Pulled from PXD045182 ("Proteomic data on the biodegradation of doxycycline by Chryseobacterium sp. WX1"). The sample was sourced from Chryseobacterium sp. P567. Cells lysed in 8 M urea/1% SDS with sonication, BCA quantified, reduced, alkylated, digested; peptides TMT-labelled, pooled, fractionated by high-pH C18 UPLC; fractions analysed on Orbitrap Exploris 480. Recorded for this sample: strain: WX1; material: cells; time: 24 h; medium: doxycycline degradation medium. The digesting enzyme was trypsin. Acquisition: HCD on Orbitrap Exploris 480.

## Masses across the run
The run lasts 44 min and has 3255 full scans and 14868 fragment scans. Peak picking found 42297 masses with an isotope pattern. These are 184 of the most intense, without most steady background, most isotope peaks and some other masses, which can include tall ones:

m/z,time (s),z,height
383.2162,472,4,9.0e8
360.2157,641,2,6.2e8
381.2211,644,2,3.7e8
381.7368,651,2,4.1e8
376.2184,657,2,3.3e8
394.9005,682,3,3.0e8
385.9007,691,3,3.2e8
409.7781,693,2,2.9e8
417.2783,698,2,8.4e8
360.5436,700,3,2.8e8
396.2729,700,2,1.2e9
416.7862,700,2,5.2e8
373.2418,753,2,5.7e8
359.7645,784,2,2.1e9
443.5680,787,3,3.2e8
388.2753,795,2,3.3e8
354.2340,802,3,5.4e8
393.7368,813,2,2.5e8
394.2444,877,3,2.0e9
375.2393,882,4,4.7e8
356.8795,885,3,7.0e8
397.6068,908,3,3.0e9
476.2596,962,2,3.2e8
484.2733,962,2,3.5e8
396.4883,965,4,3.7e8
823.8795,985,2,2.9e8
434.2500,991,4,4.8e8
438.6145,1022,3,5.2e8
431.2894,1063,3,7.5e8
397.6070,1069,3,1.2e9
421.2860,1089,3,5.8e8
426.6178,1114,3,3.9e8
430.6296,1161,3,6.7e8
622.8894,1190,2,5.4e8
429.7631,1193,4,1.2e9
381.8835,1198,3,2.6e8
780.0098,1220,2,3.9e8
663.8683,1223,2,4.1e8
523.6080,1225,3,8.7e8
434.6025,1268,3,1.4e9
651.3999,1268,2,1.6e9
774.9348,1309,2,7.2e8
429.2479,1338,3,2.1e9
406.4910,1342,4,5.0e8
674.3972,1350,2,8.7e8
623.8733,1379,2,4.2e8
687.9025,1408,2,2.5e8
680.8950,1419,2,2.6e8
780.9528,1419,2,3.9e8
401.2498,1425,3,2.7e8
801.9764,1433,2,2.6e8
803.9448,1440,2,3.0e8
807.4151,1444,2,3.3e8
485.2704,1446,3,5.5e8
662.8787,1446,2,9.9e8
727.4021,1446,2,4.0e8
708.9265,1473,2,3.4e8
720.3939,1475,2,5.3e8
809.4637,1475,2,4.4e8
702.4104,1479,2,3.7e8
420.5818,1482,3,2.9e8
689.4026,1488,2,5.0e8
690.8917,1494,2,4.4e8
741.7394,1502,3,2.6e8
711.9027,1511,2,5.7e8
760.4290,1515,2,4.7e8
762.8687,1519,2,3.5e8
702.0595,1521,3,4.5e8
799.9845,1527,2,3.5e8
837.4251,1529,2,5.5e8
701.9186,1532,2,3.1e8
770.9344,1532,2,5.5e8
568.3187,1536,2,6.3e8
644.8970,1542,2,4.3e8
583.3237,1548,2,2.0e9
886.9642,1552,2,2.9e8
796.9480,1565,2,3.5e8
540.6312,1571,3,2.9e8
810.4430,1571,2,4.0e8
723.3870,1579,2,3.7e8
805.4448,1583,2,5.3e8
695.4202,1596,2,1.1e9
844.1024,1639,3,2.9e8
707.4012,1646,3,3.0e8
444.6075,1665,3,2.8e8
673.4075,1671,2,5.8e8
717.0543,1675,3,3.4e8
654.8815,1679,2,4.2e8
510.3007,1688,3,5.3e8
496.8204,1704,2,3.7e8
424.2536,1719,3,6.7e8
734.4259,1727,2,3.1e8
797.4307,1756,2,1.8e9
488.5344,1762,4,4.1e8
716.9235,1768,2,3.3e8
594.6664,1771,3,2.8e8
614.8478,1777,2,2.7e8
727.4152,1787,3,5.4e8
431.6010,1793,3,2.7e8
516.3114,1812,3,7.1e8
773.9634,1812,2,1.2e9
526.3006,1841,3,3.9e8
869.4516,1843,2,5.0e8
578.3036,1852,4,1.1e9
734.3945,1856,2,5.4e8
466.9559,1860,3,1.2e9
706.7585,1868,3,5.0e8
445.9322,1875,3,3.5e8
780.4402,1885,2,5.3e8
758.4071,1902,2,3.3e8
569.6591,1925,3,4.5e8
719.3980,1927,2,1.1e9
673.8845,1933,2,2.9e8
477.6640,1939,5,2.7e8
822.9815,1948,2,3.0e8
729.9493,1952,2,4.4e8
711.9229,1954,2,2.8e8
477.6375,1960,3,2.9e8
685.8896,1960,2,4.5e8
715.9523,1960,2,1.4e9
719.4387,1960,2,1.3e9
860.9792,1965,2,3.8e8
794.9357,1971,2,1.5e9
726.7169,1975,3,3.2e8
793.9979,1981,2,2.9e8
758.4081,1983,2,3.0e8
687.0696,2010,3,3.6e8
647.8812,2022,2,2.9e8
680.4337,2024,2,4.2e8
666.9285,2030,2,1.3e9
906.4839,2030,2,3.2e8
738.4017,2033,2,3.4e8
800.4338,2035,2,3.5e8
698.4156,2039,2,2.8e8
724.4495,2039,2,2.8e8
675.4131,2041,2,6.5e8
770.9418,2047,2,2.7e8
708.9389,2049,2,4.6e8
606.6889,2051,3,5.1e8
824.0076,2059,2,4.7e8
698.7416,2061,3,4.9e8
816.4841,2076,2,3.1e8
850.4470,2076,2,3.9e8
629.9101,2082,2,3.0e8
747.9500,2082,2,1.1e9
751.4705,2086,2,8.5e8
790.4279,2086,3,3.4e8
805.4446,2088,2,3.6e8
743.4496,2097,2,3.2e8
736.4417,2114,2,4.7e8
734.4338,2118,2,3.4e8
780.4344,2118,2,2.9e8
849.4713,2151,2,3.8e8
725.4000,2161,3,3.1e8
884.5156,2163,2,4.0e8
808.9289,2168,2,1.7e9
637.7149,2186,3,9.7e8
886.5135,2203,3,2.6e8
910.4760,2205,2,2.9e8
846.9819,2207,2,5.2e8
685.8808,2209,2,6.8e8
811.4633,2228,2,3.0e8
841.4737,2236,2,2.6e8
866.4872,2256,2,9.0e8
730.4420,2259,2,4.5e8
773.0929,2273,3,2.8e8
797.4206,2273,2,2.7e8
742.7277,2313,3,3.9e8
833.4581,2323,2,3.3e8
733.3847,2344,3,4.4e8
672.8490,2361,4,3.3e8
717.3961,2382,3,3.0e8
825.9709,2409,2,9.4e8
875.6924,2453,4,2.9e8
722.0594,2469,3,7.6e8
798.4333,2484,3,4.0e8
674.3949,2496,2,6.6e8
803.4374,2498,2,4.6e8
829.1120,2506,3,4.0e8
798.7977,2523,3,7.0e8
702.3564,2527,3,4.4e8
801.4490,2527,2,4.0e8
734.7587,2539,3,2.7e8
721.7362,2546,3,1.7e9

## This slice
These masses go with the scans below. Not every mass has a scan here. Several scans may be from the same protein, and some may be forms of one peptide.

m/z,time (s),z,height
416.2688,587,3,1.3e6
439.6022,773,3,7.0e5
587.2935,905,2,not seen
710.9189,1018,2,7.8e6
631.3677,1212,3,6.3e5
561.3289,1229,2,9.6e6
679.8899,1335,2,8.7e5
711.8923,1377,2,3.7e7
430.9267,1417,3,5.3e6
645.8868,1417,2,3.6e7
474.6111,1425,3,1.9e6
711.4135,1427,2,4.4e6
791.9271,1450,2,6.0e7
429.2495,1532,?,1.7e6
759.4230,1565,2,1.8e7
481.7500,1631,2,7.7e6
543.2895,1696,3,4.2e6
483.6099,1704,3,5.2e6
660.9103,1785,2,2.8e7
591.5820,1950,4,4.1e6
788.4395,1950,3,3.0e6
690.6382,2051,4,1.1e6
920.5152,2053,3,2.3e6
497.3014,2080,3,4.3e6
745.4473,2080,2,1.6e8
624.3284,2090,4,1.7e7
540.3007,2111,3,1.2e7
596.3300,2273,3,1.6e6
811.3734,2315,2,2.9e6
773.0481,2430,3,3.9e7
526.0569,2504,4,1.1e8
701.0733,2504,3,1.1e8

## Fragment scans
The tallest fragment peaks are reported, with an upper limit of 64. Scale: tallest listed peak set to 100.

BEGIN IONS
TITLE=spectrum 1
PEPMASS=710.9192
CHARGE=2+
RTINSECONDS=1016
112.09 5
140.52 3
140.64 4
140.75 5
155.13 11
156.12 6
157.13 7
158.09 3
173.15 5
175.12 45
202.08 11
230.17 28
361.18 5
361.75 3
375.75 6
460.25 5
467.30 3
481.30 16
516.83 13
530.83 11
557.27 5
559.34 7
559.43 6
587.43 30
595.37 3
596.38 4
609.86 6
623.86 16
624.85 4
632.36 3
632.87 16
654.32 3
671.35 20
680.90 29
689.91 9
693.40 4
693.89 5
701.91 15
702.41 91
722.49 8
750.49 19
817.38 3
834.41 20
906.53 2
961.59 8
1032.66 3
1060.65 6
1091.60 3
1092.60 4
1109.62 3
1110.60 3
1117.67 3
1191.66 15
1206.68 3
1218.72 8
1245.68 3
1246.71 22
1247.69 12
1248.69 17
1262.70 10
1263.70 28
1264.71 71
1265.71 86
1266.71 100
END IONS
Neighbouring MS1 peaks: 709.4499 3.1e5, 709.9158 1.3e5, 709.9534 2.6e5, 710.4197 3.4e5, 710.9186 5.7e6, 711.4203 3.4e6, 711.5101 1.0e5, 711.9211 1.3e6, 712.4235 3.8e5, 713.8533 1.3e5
Fragment matches:
ion	m/z
imm(R-NH3)	112.09
y1-NH3	158.09
y1	175.12
whole tag	230.17
y3	361.18
y4	460.25
b4^2+	481.30
b5^2+	530.83
y5-NH3	557.27
b6^2+	559.34
a1	559.43
b1	587.43
b7^2+	623.86
y6-NH3	654.32
y6	671.35
p-H2O^2+	701.91
p-NH3^2+	702.41
a2	722.49
b2	750.49
y7-NH3	817.38
y7	834.41
b4	961.59
a5	1032.66
b5	1060.65
b6	1117.67
a7	1218.72
b7	1246.71
Interpretation: [TMT6plex]-K[TMT6plex]YPNVGER - very high

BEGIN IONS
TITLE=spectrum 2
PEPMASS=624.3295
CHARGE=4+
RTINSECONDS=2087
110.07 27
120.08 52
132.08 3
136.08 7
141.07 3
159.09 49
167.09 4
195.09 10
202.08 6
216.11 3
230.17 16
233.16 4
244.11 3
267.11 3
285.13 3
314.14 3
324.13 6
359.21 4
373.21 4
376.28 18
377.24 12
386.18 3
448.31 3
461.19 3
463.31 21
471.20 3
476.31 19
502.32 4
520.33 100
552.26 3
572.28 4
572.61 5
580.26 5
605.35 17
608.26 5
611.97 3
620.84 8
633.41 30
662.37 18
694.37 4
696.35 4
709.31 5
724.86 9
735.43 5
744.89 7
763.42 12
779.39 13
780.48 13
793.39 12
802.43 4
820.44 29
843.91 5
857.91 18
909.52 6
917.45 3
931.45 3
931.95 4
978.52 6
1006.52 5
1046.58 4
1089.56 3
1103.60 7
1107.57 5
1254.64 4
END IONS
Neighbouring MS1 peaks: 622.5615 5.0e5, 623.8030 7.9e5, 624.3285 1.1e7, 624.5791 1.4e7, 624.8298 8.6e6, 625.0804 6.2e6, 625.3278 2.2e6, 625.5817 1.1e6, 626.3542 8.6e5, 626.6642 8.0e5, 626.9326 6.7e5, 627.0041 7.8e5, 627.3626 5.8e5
Fragment matches:
ion	m/z
imm(H)	110.07
imm(F)	120.08
imm(W)	159.09
HG-CO internal	167.09
HG internal	195.09
GW-CO internal	216.11
whole tag	230.17
GW internal	244.11
HE internal	267.11
FH internal	285.13
GHE internal	324.13
y1	376.28
b1	377.24
TFH internal	386.18
a2	448.31
HGHE internal	461.19
y2	463.31
GHEF internal	471.20
b2	476.31
y3-H2O	502.32
y3	520.33
b13^3+	572.28
b13^3+ isotope	572.61
b3	605.35
y9^2+	620.84
y4	633.41
b4	662.37
y10^2+	694.37
b10^2+	696.35
b11^2+	724.86
a5	735.43
y11^2+	744.89
b5	763.42
y5	780.48
b12^2+	793.39
b6-H2O	802.43
b6	820.44
b13^2+	857.91
y6	909.52
b14^2+	931.45
b14^2+ isotope	931.95
b7	1006.52
y7	1046.58
b8-H2O	1089.56
y8	1103.60
b8	1107.57
b9	1254.64
Interpretation: [TMT6plex]-FVEGTGWTFHGHEFLGSK[TMT6plex] - very high

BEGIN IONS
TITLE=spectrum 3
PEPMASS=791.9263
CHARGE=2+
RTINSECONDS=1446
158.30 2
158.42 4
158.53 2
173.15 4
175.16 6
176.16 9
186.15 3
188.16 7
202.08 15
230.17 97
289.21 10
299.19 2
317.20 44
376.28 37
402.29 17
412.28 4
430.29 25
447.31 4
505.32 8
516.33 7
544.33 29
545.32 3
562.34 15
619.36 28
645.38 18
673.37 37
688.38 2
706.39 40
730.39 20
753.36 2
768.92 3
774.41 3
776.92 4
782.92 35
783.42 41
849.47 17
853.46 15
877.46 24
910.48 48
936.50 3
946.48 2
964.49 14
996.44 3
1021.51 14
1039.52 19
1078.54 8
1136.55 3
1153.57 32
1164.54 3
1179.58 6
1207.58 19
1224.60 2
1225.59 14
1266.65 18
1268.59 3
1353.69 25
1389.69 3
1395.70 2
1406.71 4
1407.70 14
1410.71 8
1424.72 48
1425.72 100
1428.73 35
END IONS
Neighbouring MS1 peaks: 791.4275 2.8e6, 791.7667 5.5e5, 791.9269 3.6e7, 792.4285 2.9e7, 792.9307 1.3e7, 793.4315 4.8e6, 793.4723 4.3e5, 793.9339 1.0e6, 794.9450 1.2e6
Fragment matches:
ion	m/z
whole tag	230.17
a1	289.21
b1	317.20
y1	376.28
a2	402.29
b2-H2O	412.28
b2	430.29
y2	505.32
a3	516.33
b3	544.33
y3	562.34
y4	619.36
a4	645.38
b4	673.37
y5-H2O	688.38
y5	706.39
b5	730.39
p-H2O^2+	782.92
p-NH3^2+	783.42
a6	849.47
y6	853.46
b6	877.46
y7	910.48
a7	936.50
b7-H2O	946.48
b7	964.49
b8	1021.51
y8	1039.52
b9	1078.54
y9-NH3	1136.55
y9	1153.57
a10	1179.58
b10	1207.58
y10	1266.65
Interpretation: [TMT6plex]-SLNEGFSGGEK[TMT6plex] - very high

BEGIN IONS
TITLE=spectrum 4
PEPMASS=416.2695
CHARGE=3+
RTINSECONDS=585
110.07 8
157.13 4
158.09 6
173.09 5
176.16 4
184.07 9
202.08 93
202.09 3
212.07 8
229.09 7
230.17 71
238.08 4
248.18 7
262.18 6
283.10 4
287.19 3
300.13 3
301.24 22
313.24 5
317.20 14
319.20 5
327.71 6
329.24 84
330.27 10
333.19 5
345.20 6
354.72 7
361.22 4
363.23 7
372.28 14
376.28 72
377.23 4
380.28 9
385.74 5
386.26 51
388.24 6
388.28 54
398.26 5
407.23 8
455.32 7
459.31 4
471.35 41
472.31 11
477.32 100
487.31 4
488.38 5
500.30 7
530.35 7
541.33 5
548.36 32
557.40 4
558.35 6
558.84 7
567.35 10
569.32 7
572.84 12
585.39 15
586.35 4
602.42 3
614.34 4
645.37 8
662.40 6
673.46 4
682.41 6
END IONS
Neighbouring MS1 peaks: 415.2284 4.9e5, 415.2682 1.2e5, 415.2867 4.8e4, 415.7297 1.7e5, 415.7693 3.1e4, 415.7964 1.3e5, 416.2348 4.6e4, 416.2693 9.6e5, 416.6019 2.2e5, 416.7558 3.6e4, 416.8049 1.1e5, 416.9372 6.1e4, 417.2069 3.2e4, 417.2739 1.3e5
Fragment matches:
ion	m/z
whole tag	230.17
NNA internal	300.13
y1	376.28
b5-NH3^2+	377.23
b5^2+	385.74
y2-H2O	459.31
b2	471.35
y2	477.32
y3-H2O	530.35
y3	548.36
a3	557.40
y6-H2O^2+	558.35
y6-NH3^2+	558.84
y6^2+	567.35
b3	585.39
K[TMT6plex]NN internal	586.35
y4-NH3	645.37
y4	662.40
b4-NH3	682.41
Interpretation: LK[TMT6plex]NNATK[TMT6plex] - very high

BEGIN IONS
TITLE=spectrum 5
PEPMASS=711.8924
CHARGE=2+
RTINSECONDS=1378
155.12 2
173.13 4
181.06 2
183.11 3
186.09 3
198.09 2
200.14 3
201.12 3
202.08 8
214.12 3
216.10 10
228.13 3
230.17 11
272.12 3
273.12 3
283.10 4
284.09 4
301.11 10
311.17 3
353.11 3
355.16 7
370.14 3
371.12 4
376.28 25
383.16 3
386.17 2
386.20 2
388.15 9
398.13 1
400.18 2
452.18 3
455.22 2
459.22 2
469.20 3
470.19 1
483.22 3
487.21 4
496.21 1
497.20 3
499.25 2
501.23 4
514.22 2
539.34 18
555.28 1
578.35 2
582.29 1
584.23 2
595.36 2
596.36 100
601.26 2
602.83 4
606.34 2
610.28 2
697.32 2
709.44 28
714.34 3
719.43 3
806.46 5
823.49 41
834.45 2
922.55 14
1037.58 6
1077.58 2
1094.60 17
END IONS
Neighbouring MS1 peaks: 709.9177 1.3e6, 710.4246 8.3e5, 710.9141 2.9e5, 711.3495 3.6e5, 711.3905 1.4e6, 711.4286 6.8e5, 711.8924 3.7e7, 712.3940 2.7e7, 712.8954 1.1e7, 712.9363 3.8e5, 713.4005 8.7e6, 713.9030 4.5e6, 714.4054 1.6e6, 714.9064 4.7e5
Fragment matches:
ion	m/z
a2	173.13
b2-H2O	183.11
QG internal	186.09
SQ-H2O internal	198.09
NI-CO internal	200.14
b2	201.12
VN internal	214.12
SQ internal	216.10
NI internal	228.13
whole tag	230.17
GDV internal	272.12
SQG internal	273.12
QGD internal	301.11
b3-H2O	311.17
y1	376.28
GDVN internal	386.17
b4	386.20
SQGD internal	388.15
QGDV internal	400.18
b5-H2O	483.22
b5	501.23
y2	539.34
y3-H2O	578.35
b6-H2O	582.29
y3	596.36
y9-H2O^2+	602.83
b7-NH3	697.32
y4	709.44
b7	714.34
y5-NH3	806.46
y5	823.49
y6	922.55
y7	1037.58
y8-NH3	1077.58
y8	1094.60
Interpretation: ISQGDVNIGYK[TMT6plex] - very high

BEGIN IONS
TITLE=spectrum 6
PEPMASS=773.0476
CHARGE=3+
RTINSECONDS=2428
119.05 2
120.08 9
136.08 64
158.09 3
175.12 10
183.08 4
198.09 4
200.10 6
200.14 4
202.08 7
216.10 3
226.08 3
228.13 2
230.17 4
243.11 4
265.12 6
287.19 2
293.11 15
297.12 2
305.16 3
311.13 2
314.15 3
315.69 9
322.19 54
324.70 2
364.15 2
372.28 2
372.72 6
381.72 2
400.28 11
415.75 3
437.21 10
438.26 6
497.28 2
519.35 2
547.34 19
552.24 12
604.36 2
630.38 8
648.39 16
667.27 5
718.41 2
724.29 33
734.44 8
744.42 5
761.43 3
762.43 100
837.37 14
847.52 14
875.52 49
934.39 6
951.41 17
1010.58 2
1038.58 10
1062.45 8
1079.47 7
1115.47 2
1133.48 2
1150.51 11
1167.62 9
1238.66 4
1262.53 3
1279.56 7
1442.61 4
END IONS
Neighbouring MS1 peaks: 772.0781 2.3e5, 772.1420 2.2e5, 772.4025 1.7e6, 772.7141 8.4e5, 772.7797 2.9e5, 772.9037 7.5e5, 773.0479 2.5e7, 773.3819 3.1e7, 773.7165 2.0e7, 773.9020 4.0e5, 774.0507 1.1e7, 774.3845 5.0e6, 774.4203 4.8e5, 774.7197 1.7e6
Fragment matches: nothing assigned
Interpretation: unknown

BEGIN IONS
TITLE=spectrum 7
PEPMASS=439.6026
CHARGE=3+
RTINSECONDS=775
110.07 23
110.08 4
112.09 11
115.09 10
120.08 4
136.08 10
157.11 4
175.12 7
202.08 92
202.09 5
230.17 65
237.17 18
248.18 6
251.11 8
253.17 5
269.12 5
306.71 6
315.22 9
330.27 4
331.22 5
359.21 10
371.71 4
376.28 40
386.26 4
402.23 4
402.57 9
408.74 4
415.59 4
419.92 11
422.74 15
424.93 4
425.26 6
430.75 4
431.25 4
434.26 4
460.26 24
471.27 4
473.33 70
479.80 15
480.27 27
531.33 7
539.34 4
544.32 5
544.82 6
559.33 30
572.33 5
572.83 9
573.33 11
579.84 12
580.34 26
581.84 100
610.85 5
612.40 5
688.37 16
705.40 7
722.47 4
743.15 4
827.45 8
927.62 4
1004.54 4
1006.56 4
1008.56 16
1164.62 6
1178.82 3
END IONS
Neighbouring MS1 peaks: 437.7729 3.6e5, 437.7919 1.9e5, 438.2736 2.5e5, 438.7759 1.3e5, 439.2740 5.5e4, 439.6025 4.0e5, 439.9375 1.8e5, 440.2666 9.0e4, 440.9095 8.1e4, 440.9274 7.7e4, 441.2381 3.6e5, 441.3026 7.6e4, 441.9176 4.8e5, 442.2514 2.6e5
Fragment matches:
ion	m/z
imm(R-NH3)	112.09
whole tag	230.17
y2^2+	237.17
y3-NH3^2+	306.71
y3^2+	315.22
a1	331.22
b1	359.21
y1	376.28
b5^2+	422.74
b2	460.26
b6^2+	471.27
y2	473.33
y6^2+	479.80
a3	531.33
b3	559.33
y3-NH3	612.40
b4	688.37
b5-NH3	827.45
Interpretation: [TMT6plex]-ETVERPK[TMT6plex] - very high

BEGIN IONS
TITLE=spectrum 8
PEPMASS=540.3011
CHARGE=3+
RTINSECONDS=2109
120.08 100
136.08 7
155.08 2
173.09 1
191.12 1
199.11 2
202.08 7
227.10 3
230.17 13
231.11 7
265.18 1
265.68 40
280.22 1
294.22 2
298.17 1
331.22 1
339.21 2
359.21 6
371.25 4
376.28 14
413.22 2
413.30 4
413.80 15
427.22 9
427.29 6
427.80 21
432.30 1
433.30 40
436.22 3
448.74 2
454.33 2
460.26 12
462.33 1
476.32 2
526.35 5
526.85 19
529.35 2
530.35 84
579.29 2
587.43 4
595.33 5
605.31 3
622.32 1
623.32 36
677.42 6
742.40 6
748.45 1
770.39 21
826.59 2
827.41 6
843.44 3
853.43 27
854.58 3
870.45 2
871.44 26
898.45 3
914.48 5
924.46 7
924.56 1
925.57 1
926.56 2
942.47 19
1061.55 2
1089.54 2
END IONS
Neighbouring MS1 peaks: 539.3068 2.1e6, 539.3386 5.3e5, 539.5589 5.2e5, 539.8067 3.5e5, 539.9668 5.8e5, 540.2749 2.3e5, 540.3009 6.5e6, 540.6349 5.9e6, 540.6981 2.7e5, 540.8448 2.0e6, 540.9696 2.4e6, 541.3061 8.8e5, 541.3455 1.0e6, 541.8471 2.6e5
Fragment matches:
ion	m/z
imm(F)	120.08
imm(Y)	136.08
PG internal	155.08
TA internal	173.09
whole tag	230.17
y3^2+	265.68
a1	331.22
y4^2+	339.21
b1	359.21
y1	376.28
y2	433.30
b2	460.26
y3	530.35
a3	595.33
b3-H2O	605.31
b3	623.32
y4	677.42
a4	742.40
y5	748.45
b4	770.39
a5	843.44
b5-H2O	853.43
b5	871.44
a6	914.48
b6-H2O	924.46
b6	942.47
a7	1061.55
b7	1089.54
Interpretation: [TMT6plex]-ETYFTAFPGK[TMT6plex] - very high

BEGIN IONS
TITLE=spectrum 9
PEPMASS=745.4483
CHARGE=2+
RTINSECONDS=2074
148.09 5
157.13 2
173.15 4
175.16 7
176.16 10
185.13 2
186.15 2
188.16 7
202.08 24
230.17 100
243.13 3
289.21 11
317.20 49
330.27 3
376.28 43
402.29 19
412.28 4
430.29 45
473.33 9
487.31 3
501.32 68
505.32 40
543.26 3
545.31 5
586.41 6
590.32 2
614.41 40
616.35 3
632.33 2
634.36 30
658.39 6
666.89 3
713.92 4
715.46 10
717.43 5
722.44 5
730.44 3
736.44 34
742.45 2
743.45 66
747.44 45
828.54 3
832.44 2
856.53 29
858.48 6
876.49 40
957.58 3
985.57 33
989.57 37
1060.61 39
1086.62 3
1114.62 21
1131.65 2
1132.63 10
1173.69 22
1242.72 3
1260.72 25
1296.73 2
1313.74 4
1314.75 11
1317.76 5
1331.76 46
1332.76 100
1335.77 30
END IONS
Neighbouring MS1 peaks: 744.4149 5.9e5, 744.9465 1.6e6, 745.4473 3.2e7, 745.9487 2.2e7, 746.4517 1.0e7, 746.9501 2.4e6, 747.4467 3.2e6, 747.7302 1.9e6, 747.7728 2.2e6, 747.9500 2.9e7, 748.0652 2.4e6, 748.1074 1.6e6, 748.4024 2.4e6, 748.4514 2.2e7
Fragment matches:
ion	m/z
LA-CO internal	157.13
LA internal	185.13
whole tag	230.17
LE internal	243.13
a1	289.21
b1	317.20
y1	376.28
a2	402.29
b2-H2O	412.28
b2	430.29
a3	473.33
y2-H2O	487.31
b3	501.32
y2	505.32
a4	586.41
b4	614.41
y3-H2O	616.35
y3	634.36
a5	715.46
p-H2O^2+	736.44
b5	743.45
y4	747.44
a6	828.54
b6	856.53
y5-H2O	858.48
y5	876.49
a7	957.58
b7	985.57
y6	989.57
y7	1060.61
a8	1086.62
b8	1114.62
y8	1173.69
Interpretation: [TMT6plex]-SLALELEEK[TMT6plex] - very high

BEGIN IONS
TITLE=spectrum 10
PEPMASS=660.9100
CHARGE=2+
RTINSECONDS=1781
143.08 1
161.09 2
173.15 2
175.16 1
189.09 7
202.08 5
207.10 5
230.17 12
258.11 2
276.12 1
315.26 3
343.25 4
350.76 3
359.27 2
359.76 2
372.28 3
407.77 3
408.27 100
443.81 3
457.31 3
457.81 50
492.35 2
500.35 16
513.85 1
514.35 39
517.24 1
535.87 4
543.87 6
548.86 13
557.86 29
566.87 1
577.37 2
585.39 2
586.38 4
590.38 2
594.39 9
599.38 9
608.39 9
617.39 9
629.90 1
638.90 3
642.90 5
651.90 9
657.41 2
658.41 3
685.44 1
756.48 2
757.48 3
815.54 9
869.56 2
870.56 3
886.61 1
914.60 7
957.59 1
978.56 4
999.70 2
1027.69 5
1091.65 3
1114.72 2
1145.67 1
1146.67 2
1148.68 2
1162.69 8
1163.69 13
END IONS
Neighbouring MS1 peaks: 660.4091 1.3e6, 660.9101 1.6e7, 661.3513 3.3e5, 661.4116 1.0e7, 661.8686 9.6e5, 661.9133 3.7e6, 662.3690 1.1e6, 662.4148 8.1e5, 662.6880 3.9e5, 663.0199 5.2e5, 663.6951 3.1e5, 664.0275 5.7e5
Fragment matches:
ion	m/z
y2-H2O	189.09
y2	207.10
whole tag	230.17
y3-H2O	276.12
a1	315.26
b1	343.25
b4^2+	457.81
b5^2+	514.35
b6-H2O^2+	548.86
b6^2+	557.86
b7-H2O^2+	599.38
b7^2+	608.39
p-H2O^2+	651.90
K[TMT6plex]DVI internal	685.44
b3	815.54
a4	886.61
b4	914.60
y7	978.56
a5	999.70
b5	1027.69
b6	1114.72
Interpretation: [TMT6plex]-LK[TMT6plex]DVISTS - very high

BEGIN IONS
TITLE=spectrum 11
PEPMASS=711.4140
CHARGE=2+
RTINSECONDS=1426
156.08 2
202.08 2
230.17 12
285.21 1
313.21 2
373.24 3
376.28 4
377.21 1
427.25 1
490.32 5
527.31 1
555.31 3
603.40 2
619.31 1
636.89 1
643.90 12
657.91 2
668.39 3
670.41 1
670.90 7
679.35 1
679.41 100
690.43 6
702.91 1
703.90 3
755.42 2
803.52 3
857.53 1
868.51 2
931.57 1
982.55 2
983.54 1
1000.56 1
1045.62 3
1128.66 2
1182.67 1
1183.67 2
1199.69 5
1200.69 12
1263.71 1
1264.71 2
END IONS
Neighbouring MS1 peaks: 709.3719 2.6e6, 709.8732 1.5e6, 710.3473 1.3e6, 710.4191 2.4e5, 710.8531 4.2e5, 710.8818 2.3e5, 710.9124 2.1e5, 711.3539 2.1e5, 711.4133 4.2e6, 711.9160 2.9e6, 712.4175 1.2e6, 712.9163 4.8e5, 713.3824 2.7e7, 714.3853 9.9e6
Fragment matches:
ion	m/z
whole tag	230.17
y1	376.28
b1	377.21
b2-CH4SO	427.25
y2	490.32
b3-CH4SO	555.31
y3	603.40
b3	619.31
b4-CH4SO	668.39
p-CH4SO^2+	679.41
y4	690.43
p-NH3^2+	702.91
b5-CH4SO	755.42
y5	803.52
b6-CH4SO	868.51
y6	931.57
b7-CH4SO	982.55
y7	1045.62
Interpretation: [TMT6plex]-M[Oxidation]NQLSINK[TMT6plex] - high

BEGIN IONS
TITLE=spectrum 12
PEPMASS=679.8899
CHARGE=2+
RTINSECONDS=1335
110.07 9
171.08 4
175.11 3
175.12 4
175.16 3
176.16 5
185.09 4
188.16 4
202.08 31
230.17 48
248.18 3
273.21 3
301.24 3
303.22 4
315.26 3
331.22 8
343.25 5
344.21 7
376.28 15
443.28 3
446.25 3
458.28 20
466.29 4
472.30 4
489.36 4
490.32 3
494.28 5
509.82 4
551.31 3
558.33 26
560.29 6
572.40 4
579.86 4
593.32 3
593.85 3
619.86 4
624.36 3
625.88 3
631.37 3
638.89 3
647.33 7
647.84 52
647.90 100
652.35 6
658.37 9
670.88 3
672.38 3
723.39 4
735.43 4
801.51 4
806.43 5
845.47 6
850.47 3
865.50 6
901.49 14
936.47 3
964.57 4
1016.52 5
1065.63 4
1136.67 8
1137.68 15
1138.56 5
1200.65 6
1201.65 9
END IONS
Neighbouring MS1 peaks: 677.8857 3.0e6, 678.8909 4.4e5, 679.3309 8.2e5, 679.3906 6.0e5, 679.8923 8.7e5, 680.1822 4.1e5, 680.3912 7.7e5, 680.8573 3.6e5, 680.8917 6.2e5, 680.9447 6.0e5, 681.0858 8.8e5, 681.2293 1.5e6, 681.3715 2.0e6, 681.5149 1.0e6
Fragment matches:
ion	m/z
whole tag	230.17
a1	303.22
b1	331.22
y1	376.28
a2	466.29
y2	489.36
b2	494.28
b3	551.31
y3-CH4SO	572.40
a4	624.36
p-CH4SO^2+	647.90
b4	652.35
p-H2O^2+	670.88
b5	723.39
y6-CH4SO	801.51
b6-CH4SO	806.43
y6	865.50
Interpretation: [TMT6plex]-TYGTAM[Oxidation]IK[TMT6plex] - high

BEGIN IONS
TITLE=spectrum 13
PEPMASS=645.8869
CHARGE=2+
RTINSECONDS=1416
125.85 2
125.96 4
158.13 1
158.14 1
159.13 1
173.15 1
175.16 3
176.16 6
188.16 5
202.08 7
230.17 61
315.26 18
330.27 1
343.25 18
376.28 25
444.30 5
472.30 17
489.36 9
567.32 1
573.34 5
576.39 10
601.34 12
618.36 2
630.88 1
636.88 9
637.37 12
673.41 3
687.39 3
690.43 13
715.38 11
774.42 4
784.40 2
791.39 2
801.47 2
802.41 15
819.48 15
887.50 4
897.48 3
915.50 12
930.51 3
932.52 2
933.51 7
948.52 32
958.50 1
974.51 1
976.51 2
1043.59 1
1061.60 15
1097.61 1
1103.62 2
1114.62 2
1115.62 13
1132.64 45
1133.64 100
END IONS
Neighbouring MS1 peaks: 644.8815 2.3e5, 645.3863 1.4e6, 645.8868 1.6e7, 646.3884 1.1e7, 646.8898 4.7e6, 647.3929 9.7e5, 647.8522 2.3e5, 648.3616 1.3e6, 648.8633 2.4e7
Fragment matches:
ion	m/z
whole tag	230.17
a1	315.26
b1	343.25
y1	376.28
a2	444.30
b2	472.30
y2	489.36
a3	573.34
y3	576.39
b3	601.34
p-H2O^2+	636.88
p-NH3^2+	637.37
y4-NH3	673.41
a4	687.39
y4	690.43
b4	715.38
a5	774.42
b5-H2O	784.40
y5-H2O	801.47
b5	802.41
y5	819.48
a6	887.50
b6-H2O	897.48
b6	915.50
y6-H2O	930.51
y6	948.52
Interpretation: [TMT6plex]-IEENSLK[TMT6plex] - very high

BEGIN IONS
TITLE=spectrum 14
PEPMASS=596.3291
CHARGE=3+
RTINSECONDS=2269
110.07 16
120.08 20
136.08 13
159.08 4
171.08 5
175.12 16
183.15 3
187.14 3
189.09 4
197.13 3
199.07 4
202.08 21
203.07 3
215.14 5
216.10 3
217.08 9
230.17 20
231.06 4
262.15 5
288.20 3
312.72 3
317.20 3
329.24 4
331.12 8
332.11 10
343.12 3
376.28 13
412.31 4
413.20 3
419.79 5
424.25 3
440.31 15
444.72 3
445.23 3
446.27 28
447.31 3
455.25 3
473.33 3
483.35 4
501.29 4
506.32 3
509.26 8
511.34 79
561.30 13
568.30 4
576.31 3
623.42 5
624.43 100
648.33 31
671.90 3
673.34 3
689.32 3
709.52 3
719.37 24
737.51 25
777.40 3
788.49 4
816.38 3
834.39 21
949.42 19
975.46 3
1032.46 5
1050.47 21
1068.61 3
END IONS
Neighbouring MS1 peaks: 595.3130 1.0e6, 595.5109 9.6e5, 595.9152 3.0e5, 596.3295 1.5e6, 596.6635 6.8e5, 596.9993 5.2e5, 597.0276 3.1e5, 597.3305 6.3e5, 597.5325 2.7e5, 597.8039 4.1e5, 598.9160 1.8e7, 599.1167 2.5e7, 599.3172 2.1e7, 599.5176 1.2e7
Fragment matches:
ion	m/z
AS internal	159.08
y1	175.12
IT-CO internal	187.14
TD-CO internal	189.09
IT-H2O internal	197.13
TD-H2O internal	199.07
SD internal	203.07
IT internal	215.14
TD internal	217.08
whole tag	230.17
DD internal	231.06
y2	288.20
TDD internal	332.11
a2	412.31
b2	440.31
y4	446.27
a3	483.35
b3	511.34
y5	561.30
b4	624.43
y6	648.33
a5	709.52
y7	719.37
b5	737.51
y8-H2O	816.38
y8	834.39
y9	949.42
y10-H2O	1032.46
y10	1050.47
b8	1068.61
Interpretation: [TMT6plex]-PIALITDDASDSALR - very high

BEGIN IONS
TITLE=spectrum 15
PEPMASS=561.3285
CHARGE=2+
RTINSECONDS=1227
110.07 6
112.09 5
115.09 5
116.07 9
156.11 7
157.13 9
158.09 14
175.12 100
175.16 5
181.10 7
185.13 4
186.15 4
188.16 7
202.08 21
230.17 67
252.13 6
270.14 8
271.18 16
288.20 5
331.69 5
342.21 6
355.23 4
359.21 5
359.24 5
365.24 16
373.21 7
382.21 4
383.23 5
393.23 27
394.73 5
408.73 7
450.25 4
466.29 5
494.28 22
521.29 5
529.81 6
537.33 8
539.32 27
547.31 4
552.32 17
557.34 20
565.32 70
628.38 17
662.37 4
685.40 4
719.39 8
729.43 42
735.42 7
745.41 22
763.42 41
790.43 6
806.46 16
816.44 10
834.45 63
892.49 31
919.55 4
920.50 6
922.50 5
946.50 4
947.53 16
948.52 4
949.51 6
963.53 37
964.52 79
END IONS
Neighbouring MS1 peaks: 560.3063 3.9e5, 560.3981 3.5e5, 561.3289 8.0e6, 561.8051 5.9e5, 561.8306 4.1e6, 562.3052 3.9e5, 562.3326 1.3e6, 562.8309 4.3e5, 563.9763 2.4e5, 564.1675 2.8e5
Fragment matches:
ion	m/z
imm(R-NH3)	112.09
AI-CO internal	157.13
y1-NH3	158.09
y1	175.12
AI internal	185.13
whole tag	230.17
TAP-H2O internal	252.13
TAP internal	270.14
y2-NH3	271.18
y2	288.20
y3-NH3	342.21
y3	359.24
a1	365.24
PTAI internal	383.23
b1	393.23
a2	466.29
b2	494.28
a3	537.33
b3-H2O	547.31
p-H2O^2+	552.32
y5	557.34
b3	565.32
y6	628.38
b4	662.37
y7	729.43
a5	735.42
b5-H2O	745.41
b5	763.42
a6	806.46
b6-H2O	816.44
b6	834.45
a7	919.55
b7	947.53
Interpretation: [TMT6plex]-YTAPTAIR - very high

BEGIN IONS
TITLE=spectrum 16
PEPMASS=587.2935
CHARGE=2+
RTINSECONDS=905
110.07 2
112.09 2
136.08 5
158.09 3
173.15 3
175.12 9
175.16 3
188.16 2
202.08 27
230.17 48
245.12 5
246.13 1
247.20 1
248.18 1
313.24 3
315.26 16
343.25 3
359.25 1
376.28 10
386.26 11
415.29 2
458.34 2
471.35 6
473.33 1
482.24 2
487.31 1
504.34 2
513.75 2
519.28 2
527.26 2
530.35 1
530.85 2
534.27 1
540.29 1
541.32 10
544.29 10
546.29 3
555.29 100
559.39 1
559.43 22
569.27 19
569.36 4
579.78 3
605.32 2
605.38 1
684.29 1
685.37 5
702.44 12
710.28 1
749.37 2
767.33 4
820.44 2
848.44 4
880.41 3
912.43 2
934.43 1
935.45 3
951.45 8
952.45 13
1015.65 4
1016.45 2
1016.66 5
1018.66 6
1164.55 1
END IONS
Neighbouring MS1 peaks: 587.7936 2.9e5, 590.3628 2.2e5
Fragment matches:
ion	m/z
imm(R-NH3)	112.09
imm(Y)	136.08
y1-NH3	158.09
y1	175.12
whole tag	230.17
y2-NH3	245.12
a1	315.26
b1	343.25
y4	482.24
b3-CH4SO	541.32
p-CH4SO^2+	555.29
y5	569.27
b3	605.32
y6	684.29
b5-CH4SO	685.37
b5	749.37
y7-CH4SO	767.33
b6-CH4SO	848.44
b6	912.43
Interpretation: [TMT6plex]-IM[Oxidation]DSGYSR - high

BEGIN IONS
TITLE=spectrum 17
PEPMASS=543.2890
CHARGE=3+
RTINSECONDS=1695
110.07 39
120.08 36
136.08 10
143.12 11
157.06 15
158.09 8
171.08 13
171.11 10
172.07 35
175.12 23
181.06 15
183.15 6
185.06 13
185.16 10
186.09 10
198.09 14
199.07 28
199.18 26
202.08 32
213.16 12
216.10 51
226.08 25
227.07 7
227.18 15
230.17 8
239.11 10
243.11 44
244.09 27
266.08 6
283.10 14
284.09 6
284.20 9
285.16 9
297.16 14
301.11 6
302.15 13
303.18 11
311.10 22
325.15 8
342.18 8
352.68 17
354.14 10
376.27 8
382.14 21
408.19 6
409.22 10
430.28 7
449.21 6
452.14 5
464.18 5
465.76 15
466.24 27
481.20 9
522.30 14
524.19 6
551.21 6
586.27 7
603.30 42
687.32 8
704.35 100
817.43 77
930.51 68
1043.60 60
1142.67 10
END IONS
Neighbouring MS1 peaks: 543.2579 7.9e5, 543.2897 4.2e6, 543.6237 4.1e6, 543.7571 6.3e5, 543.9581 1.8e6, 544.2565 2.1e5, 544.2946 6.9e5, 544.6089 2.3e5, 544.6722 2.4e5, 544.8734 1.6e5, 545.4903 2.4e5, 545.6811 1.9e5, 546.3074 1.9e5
Fragment matches:
ion	m/z
imm(H)	110.07
imm(Y)	136.08
AV-CO internal	143.12
y1-NH3	158.09
AV internal	171.11
GN internal	172.07
y1	175.12
VL-CO internal	185.16
NA internal	186.09
LL-CO internal	199.18
VL internal	213.16
a2	216.10
b2-H2O	226.08
b2-NH3	227.07
LL internal	227.18
TH internal	239.11
GNA internal	243.11
b2	244.09
b3-H2O	283.10
b3-NH3	284.09
AVL internal	284.20
NAV internal	285.16
b3	301.11
y4^2+	302.15
y2	303.18
GNAV internal	342.18
y5^2+	352.68
y6^2+	409.22
y3-NH3	449.21
y7^2+	465.76
y3	466.24
y8^2+	522.30
y4-NH3	586.27
y4	603.30
y5-NH3	687.32
y5	704.35
y6	817.43
y7	930.51
y8	1043.60
y9	1142.67
Interpretation: NEGNAVLLITHYQR - very high

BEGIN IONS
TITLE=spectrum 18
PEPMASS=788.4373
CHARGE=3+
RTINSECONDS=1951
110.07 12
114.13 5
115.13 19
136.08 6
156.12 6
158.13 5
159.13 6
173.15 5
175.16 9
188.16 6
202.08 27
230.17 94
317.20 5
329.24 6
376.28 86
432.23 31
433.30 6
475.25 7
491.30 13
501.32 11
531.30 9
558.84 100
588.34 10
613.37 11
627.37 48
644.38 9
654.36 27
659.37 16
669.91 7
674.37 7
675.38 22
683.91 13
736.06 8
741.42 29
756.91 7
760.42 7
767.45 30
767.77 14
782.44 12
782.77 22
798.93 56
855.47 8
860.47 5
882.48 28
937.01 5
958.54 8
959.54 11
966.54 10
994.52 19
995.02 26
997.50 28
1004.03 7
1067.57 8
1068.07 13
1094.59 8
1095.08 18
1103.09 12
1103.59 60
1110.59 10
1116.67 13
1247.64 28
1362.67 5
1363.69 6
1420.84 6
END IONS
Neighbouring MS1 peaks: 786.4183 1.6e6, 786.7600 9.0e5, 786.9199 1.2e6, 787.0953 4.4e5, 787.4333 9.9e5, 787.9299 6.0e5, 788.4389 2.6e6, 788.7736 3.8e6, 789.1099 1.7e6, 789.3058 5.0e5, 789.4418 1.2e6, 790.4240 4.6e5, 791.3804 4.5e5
Fragment matches:
ion	m/z
imm(H)	110.07
imm(Y)	136.08
whole tag	230.17
b1	317.20
y1	376.28
b2	432.23
y2	491.30
b5^2+	501.32
b3	531.30
b6^2+	558.84
b7^2+	627.37
b4	644.38
y3	654.36
b8^2+	683.91
b9^2+	741.42
y4	767.45
p-H2O^3+	782.44
p-NH3^3+	782.77
b10^2+	798.93
b11^2+	855.47
y10^2+	860.47
y5	882.48
b12^2+	937.01
y12^2+	966.54
b13^2+	994.52
b13^2+ isotope	995.02
y6	997.50
y7	1110.59
b6	1116.67
y8	1247.64
y9	1362.67
Interpretation: [TMT6plex]-SDVLK[TMT6plex]DHIDDIYDK[TMT6plex] - very high

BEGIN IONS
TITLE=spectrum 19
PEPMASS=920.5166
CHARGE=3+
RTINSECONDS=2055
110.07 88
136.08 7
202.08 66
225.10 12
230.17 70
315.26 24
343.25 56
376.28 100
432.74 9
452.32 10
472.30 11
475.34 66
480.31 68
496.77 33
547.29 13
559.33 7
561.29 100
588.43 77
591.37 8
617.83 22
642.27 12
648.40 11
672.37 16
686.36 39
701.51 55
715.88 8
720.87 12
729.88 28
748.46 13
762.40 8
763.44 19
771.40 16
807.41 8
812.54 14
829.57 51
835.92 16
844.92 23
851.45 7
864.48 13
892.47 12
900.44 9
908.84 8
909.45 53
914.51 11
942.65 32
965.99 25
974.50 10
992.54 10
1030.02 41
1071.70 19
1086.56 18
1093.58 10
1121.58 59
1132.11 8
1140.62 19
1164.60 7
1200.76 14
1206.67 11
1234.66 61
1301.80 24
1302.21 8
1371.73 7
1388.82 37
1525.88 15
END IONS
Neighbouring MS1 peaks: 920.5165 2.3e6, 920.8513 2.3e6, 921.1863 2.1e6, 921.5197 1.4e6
Fragment matches:
ion	m/z
imm(H)	110.07
HS internal	225.10
whole tag	230.17
a1	315.26
b1	343.25
y1	376.28
b6^2+	432.74
a2	452.32
y2	475.34
b2	480.31
b7^2+	496.77
b8^2+	561.29
y3	588.43
b9^2+	617.83
PASEQE internal	642.27
b4	648.40
b10^2+	686.36
y4	701.51
b11-H2O^2+	720.87
b11^2+	729.88
y11^2+	763.44
b12-H2O^2+	771.40
y5-NH3	812.54
y5	829.57
b13-H2O^2+	835.92
b13^2+	844.92
b6	864.48
b14-H2O^2+	900.44
b14^2+	909.45
p-H2O^3+	914.51
y6	942.65
b15^2+	965.99
b7	992.54
b16^2+	1030.02
y7	1071.70
b17^2+	1086.56
a8	1093.58
b8	1121.58
y18-NH3^2+	1132.11
y18^2+	1140.62
a9	1206.67
b9	1234.66
b10	1371.73
y10	1388.82
y11	1525.88
Interpretation: [TMT6plex]-IHPASEQEIHSTEELQLLVK[TMT6plex] - very high

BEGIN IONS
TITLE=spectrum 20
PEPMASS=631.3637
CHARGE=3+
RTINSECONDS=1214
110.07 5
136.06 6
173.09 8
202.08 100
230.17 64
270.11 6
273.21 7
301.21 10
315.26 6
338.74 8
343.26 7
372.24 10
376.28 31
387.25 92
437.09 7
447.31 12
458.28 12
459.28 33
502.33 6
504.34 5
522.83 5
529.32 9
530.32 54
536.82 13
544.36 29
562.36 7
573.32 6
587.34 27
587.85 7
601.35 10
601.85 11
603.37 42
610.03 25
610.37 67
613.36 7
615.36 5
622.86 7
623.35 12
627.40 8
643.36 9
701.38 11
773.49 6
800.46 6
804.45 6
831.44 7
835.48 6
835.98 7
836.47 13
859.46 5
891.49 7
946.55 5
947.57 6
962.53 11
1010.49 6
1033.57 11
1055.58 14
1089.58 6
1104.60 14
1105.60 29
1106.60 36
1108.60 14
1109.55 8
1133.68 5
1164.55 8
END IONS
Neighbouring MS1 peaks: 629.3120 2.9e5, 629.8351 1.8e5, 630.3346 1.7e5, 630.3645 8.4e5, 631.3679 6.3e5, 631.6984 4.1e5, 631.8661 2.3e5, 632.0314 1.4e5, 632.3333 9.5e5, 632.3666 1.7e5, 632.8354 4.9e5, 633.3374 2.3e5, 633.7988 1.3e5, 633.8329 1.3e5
Fragment matches:
ion	m/z
whole tag	230.17
y1	376.28
b3^2+	387.25
y2	447.31
b6^2+	536.82
y3	544.36
b7^2+	601.35
b7^2+ isotope	601.85
p-CH4SO^3+	610.03
y4-CH4SO	627.40
b3	773.49
Interpretation: [TMT6plex]-K[TMT6plex]AN[Deamidated]GLEEM[Oxidation]PAK[TMT6plex] - very high

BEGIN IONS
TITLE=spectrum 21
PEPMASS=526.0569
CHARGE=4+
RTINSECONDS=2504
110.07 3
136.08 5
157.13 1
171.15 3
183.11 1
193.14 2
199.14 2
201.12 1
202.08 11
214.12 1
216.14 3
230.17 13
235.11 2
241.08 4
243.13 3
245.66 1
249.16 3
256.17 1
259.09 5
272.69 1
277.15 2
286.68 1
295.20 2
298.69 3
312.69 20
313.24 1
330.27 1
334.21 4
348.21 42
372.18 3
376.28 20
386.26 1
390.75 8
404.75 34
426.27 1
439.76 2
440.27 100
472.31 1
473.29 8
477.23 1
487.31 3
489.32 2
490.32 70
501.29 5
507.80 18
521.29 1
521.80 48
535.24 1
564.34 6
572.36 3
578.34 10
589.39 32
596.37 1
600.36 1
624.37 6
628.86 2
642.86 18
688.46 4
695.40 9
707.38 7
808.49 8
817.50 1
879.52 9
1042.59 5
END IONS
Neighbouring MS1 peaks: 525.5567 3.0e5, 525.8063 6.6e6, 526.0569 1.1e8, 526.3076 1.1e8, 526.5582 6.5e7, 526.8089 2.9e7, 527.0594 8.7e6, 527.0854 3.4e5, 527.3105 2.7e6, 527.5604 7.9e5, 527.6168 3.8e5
Fragment matches:
ion	m/z
imm(H)	110.07
imm(Y)	136.08
VV-CO internal	171.15
VV internal	199.14
VN internal	214.12
whole tag	230.17
AY internal	235.11
EE-H2O internal	241.08
IE internal	243.13
y2^2+	245.66
YI-CO internal	249.16
AIA internal	256.17
EE internal	259.09
YI internal	277.15
y3-NH3^2+	286.68
y3^2+	295.20
b4^2+	312.69
b5^2+	348.21
IEE internal	372.18
y1	376.28
b6^2+	404.75
b7^2+	440.27
y2-H2O	472.31
y2-NH3	473.29
AYIE internal	477.23
b3	487.31
y2	490.32
b8^2+	521.80
YIEE internal	535.24
y3-NH3	572.36
b9^2+	578.34
y3	589.39
a4	596.37
b4	624.37
b10^2+	642.86
y4	688.46
b5	695.40
b11^2+	707.38
b6	808.49
y5	817.50
b7	879.52
b8	1042.59
Interpretation: [TMT6plex]-TVGHAIAYIEEVVNK[TMT6plex] - very high

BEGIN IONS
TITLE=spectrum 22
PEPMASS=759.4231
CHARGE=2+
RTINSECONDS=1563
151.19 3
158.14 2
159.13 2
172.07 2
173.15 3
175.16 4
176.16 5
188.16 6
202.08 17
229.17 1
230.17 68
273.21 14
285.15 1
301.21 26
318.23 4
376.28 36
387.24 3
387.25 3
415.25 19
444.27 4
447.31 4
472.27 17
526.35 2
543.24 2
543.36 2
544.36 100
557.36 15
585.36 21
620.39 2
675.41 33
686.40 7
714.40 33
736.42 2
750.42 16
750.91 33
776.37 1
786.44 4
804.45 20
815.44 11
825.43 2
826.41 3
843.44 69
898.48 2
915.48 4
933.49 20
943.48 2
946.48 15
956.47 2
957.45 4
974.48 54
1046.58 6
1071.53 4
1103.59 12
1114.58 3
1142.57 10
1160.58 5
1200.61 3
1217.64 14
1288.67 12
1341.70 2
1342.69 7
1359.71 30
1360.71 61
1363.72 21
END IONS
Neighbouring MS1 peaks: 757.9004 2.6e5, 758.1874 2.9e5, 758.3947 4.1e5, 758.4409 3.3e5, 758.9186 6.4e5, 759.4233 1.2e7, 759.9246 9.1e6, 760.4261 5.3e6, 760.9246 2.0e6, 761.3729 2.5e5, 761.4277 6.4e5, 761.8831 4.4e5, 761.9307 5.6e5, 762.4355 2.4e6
Relative to scan 20, this peptide measures about 374.24 Da lighter. Recurring here: that scan's y1, y2 and y3.
Fragment matches:
ion	m/z
NG internal	172.07
whole tag	230.17
a1	273.21
NGL internal	285.15
b1	301.21
y1	376.28
a2	387.25
b2	415.25
a3	444.27
y2	447.31
b3	472.27
y3-H2O	526.35
y3	544.36
a4	557.36
b4	585.36
y4	675.41
a5	686.40
b5	714.40
p-H2O^2+	750.42
p-NH3^2+	750.91
y5-H2O	786.44
y5	804.45
a6	815.44
b6-H2O	825.43
b6-NH3	826.41
b6	843.44
y6-H2O	915.48
y6	933.49
a7	946.48
b7-H2O	956.47
b7-NH3	957.45
b7	974.48
y7	1046.58
b8	1071.53
y8	1103.59
a9	1114.58
b9	1142.57
y9-NH3	1200.61
y9	1217.64
Interpretation: [TMT6plex]-ANGLEEMPAK[TMT6plex] - very high

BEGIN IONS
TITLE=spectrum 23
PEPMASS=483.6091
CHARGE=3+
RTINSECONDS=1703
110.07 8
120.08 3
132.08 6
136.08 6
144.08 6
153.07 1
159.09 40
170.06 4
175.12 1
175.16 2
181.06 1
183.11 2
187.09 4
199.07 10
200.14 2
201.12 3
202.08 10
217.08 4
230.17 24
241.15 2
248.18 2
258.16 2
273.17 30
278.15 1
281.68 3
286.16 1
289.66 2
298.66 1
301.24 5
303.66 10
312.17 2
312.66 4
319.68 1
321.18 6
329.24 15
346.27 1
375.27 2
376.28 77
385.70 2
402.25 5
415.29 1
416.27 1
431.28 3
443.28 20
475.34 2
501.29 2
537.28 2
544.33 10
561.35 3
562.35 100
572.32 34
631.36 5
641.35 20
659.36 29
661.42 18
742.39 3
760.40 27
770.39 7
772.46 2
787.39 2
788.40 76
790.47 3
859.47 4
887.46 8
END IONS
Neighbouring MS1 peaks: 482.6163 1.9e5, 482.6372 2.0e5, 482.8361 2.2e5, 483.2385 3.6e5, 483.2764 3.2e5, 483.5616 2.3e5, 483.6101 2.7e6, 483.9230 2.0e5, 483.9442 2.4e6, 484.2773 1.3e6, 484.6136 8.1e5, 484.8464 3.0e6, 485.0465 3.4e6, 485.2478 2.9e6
Fragment matches:
ion	m/z
imm(W)	159.09
SL-H2O internal	183.11
SL internal	201.12
whole tag	230.17
VW-CO internal	258.16
y2-NH3^2+	273.17
y2^2+	281.68
VW internal	286.16
y1	376.28
y2	562.35
a4	631.36
b4-H2O	641.35
b4	659.36
y3	661.42
a5	760.40
b5-H2O	770.39
y4-H2O	772.46
b5	788.40
y4	790.47
a6	859.47
b6	887.46
Interpretation: [TMT6plex]-NDSLQ[Deamidated]VWK[TMT6plex] - moderate; or [TMT6plex]-NDLSQ[Deamidated]VWK[TMT6plex] - very low
Two adjacent residues could be the other way round.

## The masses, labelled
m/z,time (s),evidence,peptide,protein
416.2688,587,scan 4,LK[TMT6plex]NNATK[TMT6plex],greA
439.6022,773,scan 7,[TMT6plex]-ETVERPK[TMT6plex],greA
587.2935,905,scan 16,[TMT6plex]-IM[Oxidation]DSGYSR,HlyC/CorC family transporter (A0A5R9PTA0)
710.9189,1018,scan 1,[TMT6plex]-K[TMT6plex]YPNVGER,Aldo/keto reductase (A0A411DM72)
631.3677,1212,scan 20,[TMT6plex]-K[TMT6plex]AN[Deamidated]GLEEM[Oxidation]PAK[TMT6plex],sufC
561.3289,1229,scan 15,[TMT6plex]-YTAPTAIR,acs
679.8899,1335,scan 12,[TMT6plex]-TYGTAM[Oxidation]IK[TMT6plex],HD domain-containing protein (A0A411DJA6)
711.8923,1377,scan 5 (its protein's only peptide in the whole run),ISQGDVNIGYK[TMT6plex],def (rests on one peptide)
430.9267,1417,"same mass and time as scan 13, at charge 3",[TMT6plex]-IEENSLK[TMT6plex],HD domain-containing protein (A0A411DJA6)
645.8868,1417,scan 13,[TMT6plex]-IEENSLK[TMT6plex],HD domain-containing protein (A0A411DJA6)
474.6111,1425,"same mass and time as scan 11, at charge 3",[TMT6plex]-M[Oxidation]NQLSINK[TMT6plex],Type VI secretion system transmembrane protein TssO (A0A411DN62)
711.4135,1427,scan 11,[TMT6plex]-M[Oxidation]NQLSINK[TMT6plex],Type VI secretion system transmembrane protein TssO (A0A411DN62)
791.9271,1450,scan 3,[TMT6plex]-SLNEGFSGGEK[TMT6plex],sufC
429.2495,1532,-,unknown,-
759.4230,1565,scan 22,[TMT6plex]-ANGLEEMPAK[TMT6plex],sufC
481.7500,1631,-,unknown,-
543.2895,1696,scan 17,NEGNAVLLITHYQR,sufC
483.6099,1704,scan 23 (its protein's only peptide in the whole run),[TMT6plex]-NDSLQ[Deamidated]VWK[TMT6plex] (uncertain),"Beta-mannosidase B (A0A411DLM6), if the peptide is right (rests on one peptide)"
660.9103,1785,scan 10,[TMT6plex]-LK[TMT6plex]DVISTS,greA
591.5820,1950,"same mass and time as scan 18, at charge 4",[TMT6plex]-SDVLK[TMT6plex]DHIDDIYDK[TMT6plex],Type VI secretion system transmembrane protein TssO (A0A411DN62)
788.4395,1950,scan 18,[TMT6plex]-SDVLK[TMT6plex]DHIDDIYDK[TMT6plex],Type VI secretion system transmembrane protein TssO (A0A411DN62)
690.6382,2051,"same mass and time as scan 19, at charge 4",[TMT6plex]-IHPASEQEIHSTEELQLLVK[TMT6plex],HlyC/CorC family transporter (A0A5R9PTA0)
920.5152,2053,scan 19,[TMT6plex]-IHPASEQEIHSTEELQLLVK[TMT6plex],HlyC/CorC family transporter (A0A5R9PTA0)
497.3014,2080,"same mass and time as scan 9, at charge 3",[TMT6plex]-SLALELEEK[TMT6plex],sufC
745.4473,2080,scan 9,[TMT6plex]-SLALELEEK[TMT6plex],sufC
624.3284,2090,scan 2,[TMT6plex]-FVEGTGWTFHGHEFLGSK[TMT6plex],HD domain-containing protein (A0A411DJA6)
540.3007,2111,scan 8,[TMT6plex]-ETYFTAFPGK[TMT6plex],acs
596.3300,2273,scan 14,[TMT6plex]-PIALITDDASDSALR,HD domain-containing protein (A0A411DJA6)
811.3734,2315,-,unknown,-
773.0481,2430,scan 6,unknown,-
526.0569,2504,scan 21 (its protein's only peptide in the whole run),[TMT6plex]-TVGHAIAYIEEVVNK[TMT6plex],acpP (rests on one peptide)
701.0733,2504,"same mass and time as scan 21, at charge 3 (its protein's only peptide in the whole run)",[TMT6plex]-TVGHAIAYIEEVVNK[TMT6plex],acpP (rests on one peptide)

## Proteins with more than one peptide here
- Scans 2, 12, 13 and 14: 4 peptides of HD domain-containing protein (EU348_04480, A0A411DJA6, Chryseobacterium indologenes). These scans cover residues 78-85, 187-193, 297-314 and 344-358 of its 472 residues.
- Scans 3, 9, 17, 20 and 22: 5 peptides of Fe-S cluster assembly ATPase SufC (sufC, A0A411DRM2, Chryseobacterium indologenes). These scans cover residues 109-119, 142-152, 194-207 and 232-240 of its 247 residues.
- Scans 4, 7 and 10: 3 peptides of Transcription elongation factor GreA (greA, A0A411DSR2, Chryseobacterium indologenes). These scans cover residues 21-27, 64-71 and 92-98 of its 156 residues.
- Scans 8 and 15: 2 peptides of Acetate--CoA ligase (acs, A0A411DN85, Chryseobacterium indologenes). These scans cover residues 341-348 and 473-482 of its 635 residues.
- Scans 11 and 18: 2 peptides of Type VI secretion system transmembrane protein TssO (EU348_11665, A0A411DN62, Chryseobacterium indologenes). These scans cover residues 64-85 of its 178 residues.
- Scans 16 and 19: 2 peptides of HlyC/CorC family transporter (EG352_04300, A0A5R9PTA0, Chryseobacterium indologenes). These scans cover residues 173-192 and 245-252 of its 452 residues.